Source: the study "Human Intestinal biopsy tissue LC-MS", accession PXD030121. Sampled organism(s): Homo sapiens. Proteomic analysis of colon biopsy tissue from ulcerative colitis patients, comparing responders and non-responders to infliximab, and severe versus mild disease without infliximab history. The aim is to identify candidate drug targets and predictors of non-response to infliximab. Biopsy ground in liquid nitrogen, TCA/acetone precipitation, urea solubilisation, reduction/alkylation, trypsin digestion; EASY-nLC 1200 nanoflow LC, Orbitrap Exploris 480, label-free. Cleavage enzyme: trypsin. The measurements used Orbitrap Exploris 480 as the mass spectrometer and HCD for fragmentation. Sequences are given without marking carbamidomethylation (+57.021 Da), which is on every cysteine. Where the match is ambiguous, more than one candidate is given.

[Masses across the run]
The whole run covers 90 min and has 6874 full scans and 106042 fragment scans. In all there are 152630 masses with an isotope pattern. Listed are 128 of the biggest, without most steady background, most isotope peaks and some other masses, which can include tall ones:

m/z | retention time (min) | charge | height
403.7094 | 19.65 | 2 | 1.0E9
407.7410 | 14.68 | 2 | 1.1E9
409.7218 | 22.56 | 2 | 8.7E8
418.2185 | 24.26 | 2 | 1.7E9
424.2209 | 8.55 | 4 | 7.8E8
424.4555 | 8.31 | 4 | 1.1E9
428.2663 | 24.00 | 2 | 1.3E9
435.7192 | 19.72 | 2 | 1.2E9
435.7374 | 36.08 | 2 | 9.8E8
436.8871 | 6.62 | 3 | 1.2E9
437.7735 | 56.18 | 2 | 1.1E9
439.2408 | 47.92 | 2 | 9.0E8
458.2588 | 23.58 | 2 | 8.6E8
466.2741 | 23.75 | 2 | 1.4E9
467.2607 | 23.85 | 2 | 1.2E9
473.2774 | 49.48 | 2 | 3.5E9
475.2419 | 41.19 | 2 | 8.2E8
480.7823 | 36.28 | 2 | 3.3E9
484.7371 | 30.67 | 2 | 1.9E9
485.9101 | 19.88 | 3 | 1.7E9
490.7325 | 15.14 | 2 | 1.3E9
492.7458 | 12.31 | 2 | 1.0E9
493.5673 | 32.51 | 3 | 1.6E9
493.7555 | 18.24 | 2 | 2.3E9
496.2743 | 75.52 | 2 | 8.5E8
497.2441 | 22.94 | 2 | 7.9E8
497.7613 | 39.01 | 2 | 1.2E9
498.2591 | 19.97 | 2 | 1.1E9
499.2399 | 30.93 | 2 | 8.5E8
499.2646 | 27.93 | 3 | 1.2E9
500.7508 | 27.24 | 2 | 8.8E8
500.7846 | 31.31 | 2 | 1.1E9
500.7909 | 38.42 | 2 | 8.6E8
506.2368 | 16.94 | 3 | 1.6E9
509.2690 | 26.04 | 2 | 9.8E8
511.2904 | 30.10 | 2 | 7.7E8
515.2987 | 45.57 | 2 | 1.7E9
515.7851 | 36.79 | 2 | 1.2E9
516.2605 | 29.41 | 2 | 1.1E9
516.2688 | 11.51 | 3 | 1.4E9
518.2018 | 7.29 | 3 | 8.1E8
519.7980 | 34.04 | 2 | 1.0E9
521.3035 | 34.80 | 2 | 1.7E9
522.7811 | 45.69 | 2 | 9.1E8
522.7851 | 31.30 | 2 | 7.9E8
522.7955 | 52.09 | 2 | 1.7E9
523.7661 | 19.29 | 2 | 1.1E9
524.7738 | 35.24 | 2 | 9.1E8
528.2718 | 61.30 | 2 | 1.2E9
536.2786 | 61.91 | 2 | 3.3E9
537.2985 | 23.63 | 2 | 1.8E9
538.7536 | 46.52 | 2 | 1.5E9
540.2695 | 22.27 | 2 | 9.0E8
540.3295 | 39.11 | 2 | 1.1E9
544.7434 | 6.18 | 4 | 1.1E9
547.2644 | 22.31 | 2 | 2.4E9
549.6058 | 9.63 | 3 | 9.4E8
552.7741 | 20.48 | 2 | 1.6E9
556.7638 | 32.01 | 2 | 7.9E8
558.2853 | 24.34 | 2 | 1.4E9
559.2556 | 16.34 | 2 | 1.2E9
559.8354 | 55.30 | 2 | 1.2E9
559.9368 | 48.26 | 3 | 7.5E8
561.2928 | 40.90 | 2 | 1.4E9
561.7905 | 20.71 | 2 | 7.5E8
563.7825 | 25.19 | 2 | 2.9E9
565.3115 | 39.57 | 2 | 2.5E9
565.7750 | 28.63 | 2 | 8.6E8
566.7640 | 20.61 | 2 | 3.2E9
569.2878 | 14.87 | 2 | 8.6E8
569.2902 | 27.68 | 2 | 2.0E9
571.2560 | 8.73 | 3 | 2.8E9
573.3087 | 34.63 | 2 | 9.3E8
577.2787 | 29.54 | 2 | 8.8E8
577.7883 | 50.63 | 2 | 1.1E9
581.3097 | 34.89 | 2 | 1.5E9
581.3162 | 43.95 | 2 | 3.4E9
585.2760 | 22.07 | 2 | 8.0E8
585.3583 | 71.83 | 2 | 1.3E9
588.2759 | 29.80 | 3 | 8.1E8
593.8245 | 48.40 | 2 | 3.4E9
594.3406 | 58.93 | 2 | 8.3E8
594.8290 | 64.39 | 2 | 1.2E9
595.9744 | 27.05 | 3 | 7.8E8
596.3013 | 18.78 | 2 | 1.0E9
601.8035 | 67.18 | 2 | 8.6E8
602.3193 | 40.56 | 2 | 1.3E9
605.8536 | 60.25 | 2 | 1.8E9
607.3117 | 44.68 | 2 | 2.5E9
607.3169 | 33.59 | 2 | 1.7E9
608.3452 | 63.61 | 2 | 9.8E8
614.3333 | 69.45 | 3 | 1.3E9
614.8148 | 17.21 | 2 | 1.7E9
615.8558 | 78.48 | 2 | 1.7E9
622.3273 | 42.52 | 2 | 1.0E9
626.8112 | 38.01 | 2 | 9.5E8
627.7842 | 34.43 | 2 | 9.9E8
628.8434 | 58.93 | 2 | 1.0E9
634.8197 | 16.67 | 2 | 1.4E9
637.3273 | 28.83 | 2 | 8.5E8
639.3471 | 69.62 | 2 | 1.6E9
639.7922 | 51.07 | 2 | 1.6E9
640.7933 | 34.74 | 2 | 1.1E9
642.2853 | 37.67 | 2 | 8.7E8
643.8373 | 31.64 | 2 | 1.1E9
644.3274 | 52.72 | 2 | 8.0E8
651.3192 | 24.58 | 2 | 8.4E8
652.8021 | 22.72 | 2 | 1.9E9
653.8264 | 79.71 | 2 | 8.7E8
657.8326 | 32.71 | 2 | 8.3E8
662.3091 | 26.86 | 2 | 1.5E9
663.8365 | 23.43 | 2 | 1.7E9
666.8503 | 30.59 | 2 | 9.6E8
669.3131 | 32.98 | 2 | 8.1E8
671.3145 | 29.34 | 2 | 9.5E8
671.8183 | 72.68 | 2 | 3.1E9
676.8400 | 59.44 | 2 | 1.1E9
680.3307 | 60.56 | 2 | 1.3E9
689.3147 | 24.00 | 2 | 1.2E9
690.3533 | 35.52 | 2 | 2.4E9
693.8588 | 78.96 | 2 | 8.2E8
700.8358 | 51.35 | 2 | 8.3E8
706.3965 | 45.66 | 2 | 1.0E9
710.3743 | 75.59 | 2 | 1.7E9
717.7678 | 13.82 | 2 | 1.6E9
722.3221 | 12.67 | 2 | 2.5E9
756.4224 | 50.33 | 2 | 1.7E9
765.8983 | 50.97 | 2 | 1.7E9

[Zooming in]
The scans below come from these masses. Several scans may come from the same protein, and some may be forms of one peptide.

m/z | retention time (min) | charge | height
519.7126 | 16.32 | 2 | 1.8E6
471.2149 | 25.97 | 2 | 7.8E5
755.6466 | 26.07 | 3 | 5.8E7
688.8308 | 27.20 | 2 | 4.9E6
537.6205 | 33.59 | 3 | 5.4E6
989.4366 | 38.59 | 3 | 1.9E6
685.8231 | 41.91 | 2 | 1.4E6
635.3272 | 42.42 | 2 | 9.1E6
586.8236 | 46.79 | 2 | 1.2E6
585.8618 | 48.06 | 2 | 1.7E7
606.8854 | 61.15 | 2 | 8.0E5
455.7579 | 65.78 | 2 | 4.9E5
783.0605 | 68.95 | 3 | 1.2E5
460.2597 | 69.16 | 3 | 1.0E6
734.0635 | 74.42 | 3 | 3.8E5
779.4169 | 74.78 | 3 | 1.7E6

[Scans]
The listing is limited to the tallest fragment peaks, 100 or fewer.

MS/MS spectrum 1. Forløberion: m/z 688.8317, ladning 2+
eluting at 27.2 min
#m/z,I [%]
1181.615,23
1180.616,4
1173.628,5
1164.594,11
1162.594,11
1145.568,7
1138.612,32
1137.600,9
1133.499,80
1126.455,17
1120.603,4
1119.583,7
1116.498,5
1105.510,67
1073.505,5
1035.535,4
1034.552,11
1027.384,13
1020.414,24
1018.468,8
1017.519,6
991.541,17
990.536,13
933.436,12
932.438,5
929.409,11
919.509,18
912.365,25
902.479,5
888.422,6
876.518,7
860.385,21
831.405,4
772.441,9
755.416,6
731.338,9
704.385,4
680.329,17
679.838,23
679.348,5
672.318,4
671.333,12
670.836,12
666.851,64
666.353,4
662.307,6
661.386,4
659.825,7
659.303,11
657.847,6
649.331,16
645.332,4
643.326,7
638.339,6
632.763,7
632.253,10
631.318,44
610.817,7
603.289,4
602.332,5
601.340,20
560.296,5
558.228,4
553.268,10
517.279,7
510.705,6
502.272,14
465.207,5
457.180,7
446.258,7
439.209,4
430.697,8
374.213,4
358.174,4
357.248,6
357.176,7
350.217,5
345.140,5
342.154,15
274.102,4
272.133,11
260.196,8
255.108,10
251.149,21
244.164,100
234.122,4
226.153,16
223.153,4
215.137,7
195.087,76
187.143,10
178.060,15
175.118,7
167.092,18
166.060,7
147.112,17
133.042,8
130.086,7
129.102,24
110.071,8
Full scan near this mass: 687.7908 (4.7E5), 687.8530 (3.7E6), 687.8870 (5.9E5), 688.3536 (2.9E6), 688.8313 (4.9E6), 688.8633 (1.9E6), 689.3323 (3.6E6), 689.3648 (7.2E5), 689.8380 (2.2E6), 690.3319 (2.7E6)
Proposed peptide: DRPSFQECLPK
Match confidence: high, 99%
Source protein: Receptor-interacting serine/threonine-protein kinase 3 (RIPK3, Q9Y572)
Annotated peaks: y1-18 = 129.102; y1-17 = 130.086; immonium C(cam) = 133.042; y1 = 147.112; y2-18 = 226.153; y2 = 244.164; b2-17 = 255.108; b2 = 272.133; y3 = 357.248; b7^2 = 430.697; y4 = 517.279; y9^2 = 553.268; b5 = 603.289; y10^2 = 631.318; b6 = 731.338; b7 = 860.385; b8 = 1020.414; a9 = 1105.510; b9 = 1133.499

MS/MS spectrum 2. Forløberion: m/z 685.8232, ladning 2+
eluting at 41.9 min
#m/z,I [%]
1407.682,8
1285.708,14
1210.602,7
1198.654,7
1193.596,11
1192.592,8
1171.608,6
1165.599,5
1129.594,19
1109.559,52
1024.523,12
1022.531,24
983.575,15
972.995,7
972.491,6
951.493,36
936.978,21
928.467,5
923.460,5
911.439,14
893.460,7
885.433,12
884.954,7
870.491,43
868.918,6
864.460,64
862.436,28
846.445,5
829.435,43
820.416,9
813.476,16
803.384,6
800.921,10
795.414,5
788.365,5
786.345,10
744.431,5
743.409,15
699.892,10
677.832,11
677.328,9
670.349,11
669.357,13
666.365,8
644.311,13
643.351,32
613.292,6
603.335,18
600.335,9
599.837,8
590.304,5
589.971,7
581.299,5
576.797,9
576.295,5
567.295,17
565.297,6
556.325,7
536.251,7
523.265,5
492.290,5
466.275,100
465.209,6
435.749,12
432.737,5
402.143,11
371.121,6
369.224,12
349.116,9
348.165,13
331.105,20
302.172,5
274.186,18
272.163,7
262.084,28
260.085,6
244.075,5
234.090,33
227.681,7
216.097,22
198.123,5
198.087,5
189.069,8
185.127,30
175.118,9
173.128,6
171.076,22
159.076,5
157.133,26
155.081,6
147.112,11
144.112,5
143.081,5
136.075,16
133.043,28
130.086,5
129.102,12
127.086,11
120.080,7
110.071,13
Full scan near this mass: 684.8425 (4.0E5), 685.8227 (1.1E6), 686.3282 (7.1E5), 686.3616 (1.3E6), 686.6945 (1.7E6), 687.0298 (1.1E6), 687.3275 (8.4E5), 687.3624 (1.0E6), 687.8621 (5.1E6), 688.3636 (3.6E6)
Proposed peptide: CTSASPTVCFLK
Match confidence: high, 99%
Source protein: Vitamin D-binding protein (GC, P02774)
Annotated peaks: immonium F = 120.080; y1-18 = 129.102; y1-17 = 130.086; a1 = 133.043; y1 = 147.112; a2 = 234.090; b2-18 = 244.075; b2 = 262.084; b3-18 = 331.105; b3 = 349.116; b4-18 = 402.143; y7^2 = 432.737; y4 = 567.295; y5 = 666.365; b8-18 = 786.345; y7-18 = 846.445; y7 = 864.460; y8 = 951.493; y9 = 1022.531; y10 = 1109.559; y11-18 = 1192.592; y11-17 = 1193.596; y11 = 1210.602

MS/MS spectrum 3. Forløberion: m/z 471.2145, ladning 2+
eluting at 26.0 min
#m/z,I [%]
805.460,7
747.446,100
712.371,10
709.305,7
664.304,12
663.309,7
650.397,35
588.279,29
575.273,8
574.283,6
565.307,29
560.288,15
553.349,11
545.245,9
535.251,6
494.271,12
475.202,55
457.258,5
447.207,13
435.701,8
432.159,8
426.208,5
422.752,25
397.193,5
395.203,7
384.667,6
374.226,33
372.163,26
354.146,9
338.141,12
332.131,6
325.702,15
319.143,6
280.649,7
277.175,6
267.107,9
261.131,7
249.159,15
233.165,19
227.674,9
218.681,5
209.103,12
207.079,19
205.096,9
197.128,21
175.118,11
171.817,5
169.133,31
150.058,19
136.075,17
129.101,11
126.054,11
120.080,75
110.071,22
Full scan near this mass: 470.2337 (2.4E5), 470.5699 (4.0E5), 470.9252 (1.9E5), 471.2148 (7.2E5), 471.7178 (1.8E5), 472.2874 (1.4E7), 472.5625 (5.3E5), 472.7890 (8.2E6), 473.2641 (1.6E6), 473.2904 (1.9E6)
Proposed peptide: AHEHIFGM
Match confidence: high, 99%
Source protein: Fumarylacetoacetase (FAH, P16930)
Annotated peaks: immonium H = 110.071; immonium F = 120.080; y1 = 150.058; y2 = 207.079; b2 = 209.103; b3 = 338.141; y3 = 354.146; y7^2 = 435.701; a4 = 447.207; b4 = 475.202; a5 = 560.288; b5 = 588.279

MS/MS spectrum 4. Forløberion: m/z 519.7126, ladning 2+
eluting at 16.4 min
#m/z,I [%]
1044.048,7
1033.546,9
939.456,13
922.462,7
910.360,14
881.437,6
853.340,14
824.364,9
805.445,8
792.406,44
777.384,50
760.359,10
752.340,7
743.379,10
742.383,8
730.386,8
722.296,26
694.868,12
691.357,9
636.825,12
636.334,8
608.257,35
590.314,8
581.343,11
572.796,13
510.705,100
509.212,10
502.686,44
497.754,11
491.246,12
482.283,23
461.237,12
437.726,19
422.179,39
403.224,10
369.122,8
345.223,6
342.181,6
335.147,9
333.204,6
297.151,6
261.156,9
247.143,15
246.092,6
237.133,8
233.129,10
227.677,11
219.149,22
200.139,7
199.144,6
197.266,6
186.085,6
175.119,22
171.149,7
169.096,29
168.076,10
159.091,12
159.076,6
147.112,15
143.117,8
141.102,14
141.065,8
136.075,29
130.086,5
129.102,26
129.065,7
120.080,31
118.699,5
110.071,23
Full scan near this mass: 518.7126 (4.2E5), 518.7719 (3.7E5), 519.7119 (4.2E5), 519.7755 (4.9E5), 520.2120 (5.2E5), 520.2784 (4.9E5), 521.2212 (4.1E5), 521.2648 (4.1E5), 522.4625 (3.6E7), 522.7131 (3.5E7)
Proposed peptide: QGMNWSCR
Match confidence: high, 99%
Source protein: Receptor-interacting serine/threonine-protein kinase 3 (RIPK3, Q9Y572)
Annotated peaks: immonium W = 159.091; b2-18 = 168.076; y1 = 175.119; b2 = 186.085; y2 = 335.147; y3 = 422.179; precursor-18^2 = 510.705; y4 = 608.257; y5 = 722.296; y6 = 853.340; y7 = 910.360

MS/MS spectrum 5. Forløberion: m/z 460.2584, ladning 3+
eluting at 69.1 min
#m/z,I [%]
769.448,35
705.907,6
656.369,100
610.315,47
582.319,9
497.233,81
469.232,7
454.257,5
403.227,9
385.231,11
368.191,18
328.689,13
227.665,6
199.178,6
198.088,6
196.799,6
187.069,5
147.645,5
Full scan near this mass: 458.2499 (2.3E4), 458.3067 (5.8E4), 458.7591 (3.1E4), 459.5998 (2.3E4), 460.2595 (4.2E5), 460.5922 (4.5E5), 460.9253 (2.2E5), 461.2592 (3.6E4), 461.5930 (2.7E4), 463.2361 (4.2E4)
Proposed peptide: SRLEGILRFCK
Match confidence: low, 60%
Source protein: Doublesex- and mab-3-related transcription factor A1 (DMRTA1, Q5VZB9), if the peptide is right
Annotated peaks: internal EG = 187.069; b6^2 = 328.689; b7^2 = 385.231; precursor-18^3 = 454.257; y4 = 610.315; b6 = 656.369; b7 = 769.448

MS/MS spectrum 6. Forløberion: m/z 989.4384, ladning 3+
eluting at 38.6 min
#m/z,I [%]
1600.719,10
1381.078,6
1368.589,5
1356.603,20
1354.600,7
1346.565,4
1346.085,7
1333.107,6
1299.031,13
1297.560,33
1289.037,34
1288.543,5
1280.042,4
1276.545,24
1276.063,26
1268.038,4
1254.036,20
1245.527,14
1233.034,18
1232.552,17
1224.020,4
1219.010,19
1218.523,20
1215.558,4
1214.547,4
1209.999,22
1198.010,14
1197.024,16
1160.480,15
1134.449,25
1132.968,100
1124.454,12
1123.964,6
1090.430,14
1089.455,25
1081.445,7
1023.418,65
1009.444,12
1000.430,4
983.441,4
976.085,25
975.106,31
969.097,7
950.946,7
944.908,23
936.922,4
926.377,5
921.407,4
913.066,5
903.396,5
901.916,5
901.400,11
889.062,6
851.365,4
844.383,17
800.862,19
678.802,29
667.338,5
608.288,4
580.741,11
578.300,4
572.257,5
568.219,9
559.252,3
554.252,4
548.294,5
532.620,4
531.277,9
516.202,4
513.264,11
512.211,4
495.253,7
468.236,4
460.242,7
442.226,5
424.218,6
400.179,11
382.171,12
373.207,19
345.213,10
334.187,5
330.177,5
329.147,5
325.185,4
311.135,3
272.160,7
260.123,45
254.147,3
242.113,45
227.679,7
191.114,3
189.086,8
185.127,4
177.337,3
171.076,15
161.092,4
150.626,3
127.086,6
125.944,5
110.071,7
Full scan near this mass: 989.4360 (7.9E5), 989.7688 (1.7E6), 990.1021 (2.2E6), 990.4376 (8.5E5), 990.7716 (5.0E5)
Proposed peptide: TSALSAK(+43.01)SCESNSPFPVHPGTAECCTK
Match confidence: fairly high, 90%
Source protein: Vitamin D-binding protein (GC, P02774)
Annotated peaks: immonium H = 110.071; a2 = 161.092; b2-18 = 171.076; internal AL = 185.127; b2 = 189.086; b3-18 = 242.113; internal SAL-18 = 254.147; b3 = 260.123; internal SAL = 272.160; internal SAK(+43.01) = 330.177; internal PVH = 334.187; a4 = 345.213; b4 = 373.207; b5-18 = 442.226; b5 = 460.242; y9^2 = 512.211; b6-18 = 513.264; b6 = 531.277; y4 = 568.219; y10^2 = 580.741; y12^2 = 678.802; y14^2 = 800.862; y15^2 = 844.383; y16^2 = 901.400; y8 = 926.377; y17^2 = 944.908; precursor-18^3 = 983.441; y18-18^2 = 1000.430; y18^2 = 1009.444; y9 = 1023.418; y19^2 = 1089.455; y20-18^2 = 1123.964; y20-17^2 = 1124.454; y20^2 = 1132.968; y10 = 1160.480; y21-17^2 = 1209.999; y21^2 = 1218.523; y22-17^2 = 1245.527; y22^2 = 1254.036; b24^2 = 1280.042; y23-18^2 = 1288.543; y23-17^2 = 1289.037; y23^2 = 1297.560; y12 = 1356.603; y25-17^2 = 1381.078; y14 = 1600.719

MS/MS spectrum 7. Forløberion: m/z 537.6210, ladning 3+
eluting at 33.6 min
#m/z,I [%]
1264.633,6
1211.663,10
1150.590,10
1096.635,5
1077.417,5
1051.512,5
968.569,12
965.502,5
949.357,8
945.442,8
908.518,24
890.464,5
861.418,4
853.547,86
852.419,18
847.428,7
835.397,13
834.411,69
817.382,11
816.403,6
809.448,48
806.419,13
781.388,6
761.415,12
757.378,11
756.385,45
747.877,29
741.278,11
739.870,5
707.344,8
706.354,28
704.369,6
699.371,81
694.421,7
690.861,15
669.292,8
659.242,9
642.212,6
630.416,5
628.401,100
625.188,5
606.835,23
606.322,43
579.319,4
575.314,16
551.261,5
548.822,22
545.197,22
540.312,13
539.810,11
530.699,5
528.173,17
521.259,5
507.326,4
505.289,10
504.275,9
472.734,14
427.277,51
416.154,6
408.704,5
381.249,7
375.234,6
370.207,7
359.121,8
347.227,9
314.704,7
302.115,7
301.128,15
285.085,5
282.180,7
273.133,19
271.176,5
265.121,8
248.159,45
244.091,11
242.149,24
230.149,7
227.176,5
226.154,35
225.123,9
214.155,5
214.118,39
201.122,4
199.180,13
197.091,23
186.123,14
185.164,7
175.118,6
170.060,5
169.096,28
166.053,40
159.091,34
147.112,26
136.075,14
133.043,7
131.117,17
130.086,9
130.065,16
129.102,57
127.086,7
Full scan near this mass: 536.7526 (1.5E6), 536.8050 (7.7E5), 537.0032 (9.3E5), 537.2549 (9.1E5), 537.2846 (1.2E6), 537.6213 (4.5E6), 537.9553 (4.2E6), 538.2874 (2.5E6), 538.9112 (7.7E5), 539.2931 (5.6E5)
Proposed peptide: VNWDQDPKPALVTK
Match confidence: high, 99%
Source protein: Receptor-interacting serine/threonine-protein kinase 3 (RIPK3, Q9Y572)
Annotated peaks: y1-18 = 129.102; y1-17 = 130.086; y1 = 147.112; immonium W = 159.091; internal PA = 169.096; a2 = 186.123; b2-17 = 197.091; internal VT = 201.122; b2 = 214.118; internal PK = 226.154; y2-18 = 230.149; internal DQ = 244.091; y2 = 248.159; internal NW-28 = 273.133; internal PAL = 282.180; internal NW = 301.128; internal WD = 302.115; y6^2 = 314.704; y3 = 347.227; internal DQD = 359.121; internal PALV = 381.249; internal NWD = 416.154; y8^2 = 427.277; internal PKPAL = 507.326; y10-18^2 = 539.810; y10-17^2 = 540.312; internal WDQD = 545.197; y10^2 = 548.822; y6 = 628.401; y12-17^2 = 690.861; y12^2 = 699.371; b6-17 = 741.278; y13-17^2 = 747.877; y8 = 853.547; y9 = 968.569; y10 = 1096.635; y11 = 1211.663; b11 = 1264.633

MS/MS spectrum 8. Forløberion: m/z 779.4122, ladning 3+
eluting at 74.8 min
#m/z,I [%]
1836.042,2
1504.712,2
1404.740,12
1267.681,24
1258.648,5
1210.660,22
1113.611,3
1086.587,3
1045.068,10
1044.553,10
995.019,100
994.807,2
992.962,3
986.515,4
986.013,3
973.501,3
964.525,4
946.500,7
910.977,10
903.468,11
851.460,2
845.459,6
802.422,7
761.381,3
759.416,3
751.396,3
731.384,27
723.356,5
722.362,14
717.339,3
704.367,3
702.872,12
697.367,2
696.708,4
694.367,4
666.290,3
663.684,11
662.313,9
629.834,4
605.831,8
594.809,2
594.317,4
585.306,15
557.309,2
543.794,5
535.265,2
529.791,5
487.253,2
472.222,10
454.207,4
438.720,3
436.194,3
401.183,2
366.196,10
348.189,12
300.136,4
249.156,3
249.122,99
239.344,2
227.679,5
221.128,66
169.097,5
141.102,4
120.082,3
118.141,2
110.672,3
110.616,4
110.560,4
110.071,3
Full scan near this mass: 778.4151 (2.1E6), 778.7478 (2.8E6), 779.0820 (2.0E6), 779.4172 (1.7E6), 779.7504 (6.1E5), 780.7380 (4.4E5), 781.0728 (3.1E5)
Proposed peptide: TFVPAMTAIHGPPITAPVVCTR
Match confidence: high, 99%
Source protein: Mediator of RNA polymerase II transcription subunit 15 (MED15, Q96RN5)
Annotated peaks: immonium H = 110.071; immonium F = 120.082; internal PA-28 = 141.102; internal PA = 169.097; a2 = 221.128; b2 = 249.122; internal PAM = 300.136; b3 = 348.189; y6^2 = 366.196; internal PAMT = 401.183; y3 = 436.194; internal PAMTA = 472.222; y4 = 535.265; y10^2 = 557.309; internal PAMTAI = 585.306; y11^2 = 605.831; y19^3 = 663.684; y13-17^2 = 694.367; y20^3 = 696.708; y13^2 = 702.872; y6 = 731.384; y14^2 = 759.416; y7 = 802.422; y16^2 = 845.459; y8 = 903.468; y17^2 = 910.977; y18^2 = 946.500; y19-18^2 = 986.013; y19-17^2 = 986.515; y19^2 = 995.019; y20^2 = 1044.553; y10 = 1113.611; y11 = 1210.660; y12 = 1267.681; y13 = 1404.740

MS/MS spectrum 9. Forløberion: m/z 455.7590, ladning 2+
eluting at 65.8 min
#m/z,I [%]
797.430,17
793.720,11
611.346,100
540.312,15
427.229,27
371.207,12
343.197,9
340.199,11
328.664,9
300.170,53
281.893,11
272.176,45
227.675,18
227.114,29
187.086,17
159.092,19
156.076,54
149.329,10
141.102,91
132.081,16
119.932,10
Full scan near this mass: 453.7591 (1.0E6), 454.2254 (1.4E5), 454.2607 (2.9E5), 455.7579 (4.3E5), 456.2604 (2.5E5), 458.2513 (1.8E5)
Proposed peptide: LWALSLAH
Match confidence: high, 99%
Source protein: V-type proton ATPase 116 kDa subunit a 3 (TCIRG1, Q13488) (or a close relative)
Annotated peaks: y1 = 156.076; immonium W = 159.092; y2 = 227.114; a2 = 272.176; b2 = 300.170; y3 = 340.199; b3 = 371.207; y4 = 427.229; y5 = 540.312; y6 = 611.346; y7 = 797.430

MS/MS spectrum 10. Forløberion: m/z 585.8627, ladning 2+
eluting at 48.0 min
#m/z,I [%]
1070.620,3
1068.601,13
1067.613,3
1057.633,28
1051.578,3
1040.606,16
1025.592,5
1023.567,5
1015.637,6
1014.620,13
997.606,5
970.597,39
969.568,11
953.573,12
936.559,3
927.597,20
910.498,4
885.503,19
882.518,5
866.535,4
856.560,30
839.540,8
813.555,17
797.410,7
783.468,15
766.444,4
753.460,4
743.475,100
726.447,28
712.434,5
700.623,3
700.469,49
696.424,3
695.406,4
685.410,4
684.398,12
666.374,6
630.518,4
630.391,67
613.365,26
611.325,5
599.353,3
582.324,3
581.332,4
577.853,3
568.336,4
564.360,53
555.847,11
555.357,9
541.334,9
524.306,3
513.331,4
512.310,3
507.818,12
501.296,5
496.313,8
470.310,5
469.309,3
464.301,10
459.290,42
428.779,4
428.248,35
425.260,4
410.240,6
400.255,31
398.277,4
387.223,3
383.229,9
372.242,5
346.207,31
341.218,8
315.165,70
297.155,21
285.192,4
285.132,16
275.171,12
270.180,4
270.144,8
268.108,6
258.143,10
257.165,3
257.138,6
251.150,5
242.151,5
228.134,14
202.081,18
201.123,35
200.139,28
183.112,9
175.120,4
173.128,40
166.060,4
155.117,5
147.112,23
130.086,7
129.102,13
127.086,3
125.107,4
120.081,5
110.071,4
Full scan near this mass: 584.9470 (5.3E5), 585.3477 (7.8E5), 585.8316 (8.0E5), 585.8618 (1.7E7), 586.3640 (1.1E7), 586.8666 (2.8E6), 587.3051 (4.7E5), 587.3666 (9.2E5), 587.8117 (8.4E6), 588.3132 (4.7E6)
Proposed peptide: LSNLIK(+43.01)LAQK
Match confidence: fairly high, 90%
Source protein: Vitamin D-binding protein (GC, P02774)
Annotated peaks: y1-18 = 129.102; y1-17 = 130.086; y1 = 147.112; a2 = 173.128; b2-18 = 183.112; internal NL-28 = 200.139; b2 = 201.123; internal SN = 202.081; internal NL = 228.134; y2-17 = 258.143; y2 = 275.171; internal IK(+43.01) = 285.192; b3-18 = 297.155; b3 = 315.165; internal NLI = 341.218; y3 = 346.207; y6^2 = 372.242; internal LIK(+43.01) = 398.277; a4 = 400.255; b4-18 = 410.240; b4 = 428.248; y7^2 = 428.779; y4 = 459.290; internal IK(+43.01)LA = 469.309; b5-17 = 524.306; b5 = 541.334; y5-17 = 613.365; y5 = 630.391; b6-17 = 695.406; b6 = 712.434; y6-17 = 726.447; y6 = 743.475; y7-17 = 839.540; y7 = 856.560; y8-17 = 953.573; y8 = 970.597; y9-17 = 1040.606; y9 = 1057.633

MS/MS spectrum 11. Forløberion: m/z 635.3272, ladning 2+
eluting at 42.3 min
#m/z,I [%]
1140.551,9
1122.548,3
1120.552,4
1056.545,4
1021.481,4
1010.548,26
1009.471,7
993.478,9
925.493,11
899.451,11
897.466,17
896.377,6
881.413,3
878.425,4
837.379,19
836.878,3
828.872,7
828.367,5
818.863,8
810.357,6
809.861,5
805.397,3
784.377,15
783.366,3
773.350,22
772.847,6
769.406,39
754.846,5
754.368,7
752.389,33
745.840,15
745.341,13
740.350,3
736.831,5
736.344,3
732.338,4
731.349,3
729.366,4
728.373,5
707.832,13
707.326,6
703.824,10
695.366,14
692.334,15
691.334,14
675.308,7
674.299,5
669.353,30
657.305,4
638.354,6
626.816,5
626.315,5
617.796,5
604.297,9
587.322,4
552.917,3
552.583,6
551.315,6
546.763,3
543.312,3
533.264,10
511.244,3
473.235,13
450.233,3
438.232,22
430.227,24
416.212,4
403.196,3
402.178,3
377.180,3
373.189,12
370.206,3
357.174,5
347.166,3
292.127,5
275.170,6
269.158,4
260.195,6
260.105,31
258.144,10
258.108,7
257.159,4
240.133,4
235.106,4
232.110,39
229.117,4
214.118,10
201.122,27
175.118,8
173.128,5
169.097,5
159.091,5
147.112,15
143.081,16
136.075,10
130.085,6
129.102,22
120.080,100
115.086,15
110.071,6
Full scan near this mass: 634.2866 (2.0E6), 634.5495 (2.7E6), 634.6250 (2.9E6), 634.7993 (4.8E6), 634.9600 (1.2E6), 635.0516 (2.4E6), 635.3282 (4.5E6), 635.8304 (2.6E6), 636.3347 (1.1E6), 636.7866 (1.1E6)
Proposed peptide: AAAMGVPEIPGEK
Match confidence: high, 99%
Source protein: Isoaspartyl peptidase/L-asparaginase (ASRGL1, Q7L266)
Annotated peaks: a2 = 115.086; y1-18 = 129.102; y1-17 = 130.085; b2 = 143.081; y1 = 147.112; b3 = 214.118; y2-18 = 258.144; b5 = 402.178; y4 = 430.227; y5 = 543.312; precursor-18^2 = 626.315; precursor-17^2 = 626.816; y7 = 769.406; y9 = 925.493

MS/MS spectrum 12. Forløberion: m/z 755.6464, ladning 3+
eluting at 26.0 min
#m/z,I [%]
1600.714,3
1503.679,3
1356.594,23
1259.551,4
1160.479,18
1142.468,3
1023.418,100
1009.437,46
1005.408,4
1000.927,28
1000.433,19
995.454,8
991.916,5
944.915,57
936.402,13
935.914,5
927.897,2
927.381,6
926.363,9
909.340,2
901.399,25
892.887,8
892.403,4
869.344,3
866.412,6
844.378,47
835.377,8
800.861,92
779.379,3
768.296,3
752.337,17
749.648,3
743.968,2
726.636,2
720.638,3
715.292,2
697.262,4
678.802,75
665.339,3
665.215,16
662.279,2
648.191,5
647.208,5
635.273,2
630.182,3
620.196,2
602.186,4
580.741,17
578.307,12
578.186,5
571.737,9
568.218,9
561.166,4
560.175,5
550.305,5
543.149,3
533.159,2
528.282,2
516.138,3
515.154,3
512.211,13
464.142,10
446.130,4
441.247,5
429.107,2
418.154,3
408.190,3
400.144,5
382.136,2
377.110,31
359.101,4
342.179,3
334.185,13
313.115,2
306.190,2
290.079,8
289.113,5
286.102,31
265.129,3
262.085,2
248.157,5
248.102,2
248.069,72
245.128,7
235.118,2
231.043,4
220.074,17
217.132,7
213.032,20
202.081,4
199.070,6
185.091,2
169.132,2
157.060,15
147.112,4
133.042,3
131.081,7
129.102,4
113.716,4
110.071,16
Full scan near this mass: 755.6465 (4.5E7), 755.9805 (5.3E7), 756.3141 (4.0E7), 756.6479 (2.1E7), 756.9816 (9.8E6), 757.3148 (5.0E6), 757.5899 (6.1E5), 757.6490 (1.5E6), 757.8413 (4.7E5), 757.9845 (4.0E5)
Relative to scan 6, the neutral mass is about 701.38 Da lighter. Recurring here: that scan's y12, y12^2, y14, y14^2, y15^2, y16^2, y17^2 and y18^2.
Proposed peptide: SCESNSPFPVHPGTAECCTK
Match confidence: high, 99%
Source protein: Vitamin D-binding protein (GC, P02774)
Annotated peaks: immonium H = 110.071; y1-18 = 129.102; immonium C(cam) = 133.042; y1 = 147.112; internal SP = 185.091; internal SN = 202.081; internal PF-28 = 217.132; a2 = 220.074; internal HP = 235.118; internal PF = 245.128; b2 = 248.069; y2 = 248.157; internal CT = 262.085; internal SNS = 289.113; internal CE = 290.079; internal PVH = 334.185; internal PFP = 342.179; b3-18 = 359.101; b3 = 377.110; y3 = 408.190; internal ESNS = 418.154; internal PFPV = 441.247; b4-18 = 446.130; b4 = 464.142; y9^2 = 512.211; b5-18 = 560.175; y4 = 568.218; y10-18^2 = 571.737; b5 = 578.186; internal PFPVH = 578.307; y10^2 = 580.741; b6-18 = 647.208; b6-17 = 648.191; b6 = 665.215; y12^2 = 678.802; y5 = 697.262; y19^3 = 726.636; precursor-18^3 = 749.648; y13^2 = 752.337; y6 = 768.296; y14^2 = 800.861; y15-18^2 = 835.377; y15^2 = 844.378; y7 = 869.344; y16-17^2 = 892.887; y16^2 = 901.399; b8 = 909.340; y8 = 926.363; y17-18^2 = 935.914; y17-17^2 = 936.402; y17^2 = 944.915; y18-18^2 = 1000.433; y18-17^2 = 1000.927; y9-18 = 1005.408; y18^2 = 1009.437; y9 = 1023.418; y10-18 = 1142.468; y10 = 1160.479; y11 = 1259.551; y12 = 1356.594; y14 = 1600.714

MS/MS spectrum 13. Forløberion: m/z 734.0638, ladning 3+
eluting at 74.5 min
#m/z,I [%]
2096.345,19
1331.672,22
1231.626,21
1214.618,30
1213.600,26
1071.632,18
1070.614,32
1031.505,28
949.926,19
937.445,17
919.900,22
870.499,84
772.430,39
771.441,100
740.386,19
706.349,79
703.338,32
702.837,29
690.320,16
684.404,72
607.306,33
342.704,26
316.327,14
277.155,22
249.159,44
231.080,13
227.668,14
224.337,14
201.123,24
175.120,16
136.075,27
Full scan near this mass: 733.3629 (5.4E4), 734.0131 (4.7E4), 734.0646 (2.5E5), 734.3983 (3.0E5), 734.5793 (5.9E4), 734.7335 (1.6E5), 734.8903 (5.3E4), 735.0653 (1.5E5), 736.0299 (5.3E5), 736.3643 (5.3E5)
Proposed peptide: YIDPEKGDIVTVVSPALLDR
Match confidence: fairly high, 90%
Source protein: Cadherin-13 (CDH13, P55290)
Annotated peaks: immonium Y = 136.075; y1 = 175.120; internal VT = 201.123; a2 = 249.159; b2 = 277.155; y6^2 = 342.704; b11-18^2 = 607.306; y6 = 684.404; y7 = 771.441; y8 = 870.499; b9 = 1031.505; y10 = 1070.614; b11-18 = 1213.600; b11-17 = 1214.618; b11 = 1231.626

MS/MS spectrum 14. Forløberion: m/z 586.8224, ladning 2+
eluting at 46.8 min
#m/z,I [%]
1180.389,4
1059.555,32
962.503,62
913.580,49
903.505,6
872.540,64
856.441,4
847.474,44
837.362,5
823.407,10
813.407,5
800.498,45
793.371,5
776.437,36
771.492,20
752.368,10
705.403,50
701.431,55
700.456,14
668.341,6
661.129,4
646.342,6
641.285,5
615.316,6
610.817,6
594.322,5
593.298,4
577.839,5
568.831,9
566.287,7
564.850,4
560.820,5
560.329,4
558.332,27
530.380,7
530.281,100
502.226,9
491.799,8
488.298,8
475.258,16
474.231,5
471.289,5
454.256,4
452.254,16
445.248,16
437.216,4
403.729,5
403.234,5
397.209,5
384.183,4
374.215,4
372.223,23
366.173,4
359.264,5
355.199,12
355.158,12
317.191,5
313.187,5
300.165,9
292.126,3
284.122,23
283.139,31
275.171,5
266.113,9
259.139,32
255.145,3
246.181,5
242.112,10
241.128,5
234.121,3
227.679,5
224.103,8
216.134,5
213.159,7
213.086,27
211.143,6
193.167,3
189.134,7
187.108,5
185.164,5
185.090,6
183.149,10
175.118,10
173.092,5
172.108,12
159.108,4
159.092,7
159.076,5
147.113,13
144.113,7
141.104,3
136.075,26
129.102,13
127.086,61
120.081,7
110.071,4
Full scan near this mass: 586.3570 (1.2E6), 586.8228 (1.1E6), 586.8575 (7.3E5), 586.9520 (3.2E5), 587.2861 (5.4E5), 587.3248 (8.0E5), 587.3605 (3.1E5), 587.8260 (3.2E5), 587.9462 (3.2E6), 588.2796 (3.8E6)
Proposed peptide: IPDAAFIQAAR
Match confidence: high, 99%
Source protein: Intron Large complex component GCFC2 (GCFC2, P16383)
Annotated peaks: immonium F = 120.081; y1 = 175.118; a2 = 183.149; b2 = 211.143; internal PDA = 284.122; y3-17 = 300.165; internal IQA = 313.187; y3 = 317.191; internal PDAA = 355.158; b4 = 397.209; internal AAFI = 403.234; y4 = 445.248; internal PDAAF = 502.226; y10^2 = 530.281; y5 = 558.332; b6 = 615.316; y6 = 705.403; y7 = 776.437; y8 = 847.474; y9 = 962.503; y10 = 1059.555

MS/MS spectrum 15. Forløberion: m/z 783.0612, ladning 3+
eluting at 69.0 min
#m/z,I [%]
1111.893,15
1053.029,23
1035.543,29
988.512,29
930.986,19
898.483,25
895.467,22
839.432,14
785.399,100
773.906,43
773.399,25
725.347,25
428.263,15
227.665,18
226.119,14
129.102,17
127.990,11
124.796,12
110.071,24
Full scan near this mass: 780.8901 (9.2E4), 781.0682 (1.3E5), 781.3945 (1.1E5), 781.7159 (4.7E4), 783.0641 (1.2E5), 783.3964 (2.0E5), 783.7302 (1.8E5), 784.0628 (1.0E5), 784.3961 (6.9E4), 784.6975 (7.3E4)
Proposed peptide: DKENALMPNWLHLPVGYHGR
Match confidence: fairly high, 90%
Source protein: Fumarylacetoacetase (FAH, P16930)
Annotated peaks: immonium H = 110.071; b2-18 = 226.119; b12^2 = 725.347; y13^2 = 773.399; y13^2 13C = 773.906; y7 = 785.399; y15^2 = 895.467; y8 = 898.483; y16^2 = 930.986; y9 = 1035.543

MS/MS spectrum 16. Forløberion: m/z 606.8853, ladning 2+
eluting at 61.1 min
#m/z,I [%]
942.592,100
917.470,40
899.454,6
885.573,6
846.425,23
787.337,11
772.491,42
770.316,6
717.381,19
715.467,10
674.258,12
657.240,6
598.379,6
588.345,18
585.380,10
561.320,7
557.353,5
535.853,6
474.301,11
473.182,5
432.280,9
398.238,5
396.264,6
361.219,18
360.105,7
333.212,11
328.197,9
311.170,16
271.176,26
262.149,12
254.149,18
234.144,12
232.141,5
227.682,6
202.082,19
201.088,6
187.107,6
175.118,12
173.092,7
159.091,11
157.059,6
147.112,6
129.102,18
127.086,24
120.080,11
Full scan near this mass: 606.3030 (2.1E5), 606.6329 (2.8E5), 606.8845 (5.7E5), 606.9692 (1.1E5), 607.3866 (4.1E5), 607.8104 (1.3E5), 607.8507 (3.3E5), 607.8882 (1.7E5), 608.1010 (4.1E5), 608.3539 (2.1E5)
Proposed peptide: VK(+43.01)GLGGLIVVSK
Match confidence: fairly high, 90%
Source protein: Isoaspartyl peptidase/L-asparaginase (ASRGL1, Q7L266)
Annotated peaks: y1-18 = 129.102; y1 = 147.112; internal VS = 187.107; y2 = 234.144; b2-17 = 254.149; b2 = 271.176; b3-17 = 311.170; b3 = 328.197; y3 = 333.212; y4 = 432.280; y11^2 = 557.353; precursor-17^2 = 598.379; y7 = 715.467; y8 = 772.491; y9 = 885.573; y10 = 942.592

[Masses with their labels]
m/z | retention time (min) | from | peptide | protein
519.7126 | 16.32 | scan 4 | QGMNWSCR | RIPK3
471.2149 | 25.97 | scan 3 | AHEHIFGM | FAH
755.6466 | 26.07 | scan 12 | SCESNSPFPVHPGTAECCTK | GC
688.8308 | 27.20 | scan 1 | DRPSFQECLPK | RIPK3
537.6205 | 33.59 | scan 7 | VNWDQDPKPALVTK | RIPK3
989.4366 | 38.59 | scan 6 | TSALSAK(+43.01)SCESNSPFPVHPGTAECCTK | GC
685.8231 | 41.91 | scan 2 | CTSASPTVCFLK | GC
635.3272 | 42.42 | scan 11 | AAAMGVPEIPGEK | ASRGL1
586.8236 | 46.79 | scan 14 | IPDAAFIQAAR | GCFC2
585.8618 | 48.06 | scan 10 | LSNLIK(+43.01)LAQK | GC
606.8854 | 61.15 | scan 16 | VK(+43.01)GLGGLIVVSK | ASRGL1
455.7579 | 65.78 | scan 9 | LWALSLAH | TCIRG1 (or a close relative)
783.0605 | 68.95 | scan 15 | DKENALMPNWLHLPVGYHGR | FAH
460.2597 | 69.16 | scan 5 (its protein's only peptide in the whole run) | SRLEGILRFCK (uncertain) | DMRTA1, if the peptide is right (rests on one peptide)
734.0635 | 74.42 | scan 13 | YIDPEKGDIVTVVSPALLDR | CDH13
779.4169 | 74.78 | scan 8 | TFVPAMTAIHGPPITAPVVCTR | MED15

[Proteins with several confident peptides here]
- Scans 1, 4 and 7: 3 peptides of Receptor-interacting serine/threonine-protein kinase 3 (RIPK3, Q9Y572). These scans cover residues 82-95, 272-282 and 430-437 of its 518 residues.
- Scans 2, 6, 10 and 12: 4 peptides of Vitamin D-binding protein (GC, P02774). These scans cover residues 88-114, 190-201 and 233-242 of its 474 residues.
- Scans 3 and 15: 2 peptides of Fumarylacetoacetase (FAH, P16930). These scans cover residues 143-162 and 221-228 of its 419 residues.
- Scans 11 and 16: 2 peptides of Isoaspartyl peptidase/L-asparaginase (ASRGL1, Q7L266). These scans cover residues 126-138 and 259-270 of its 308 residues.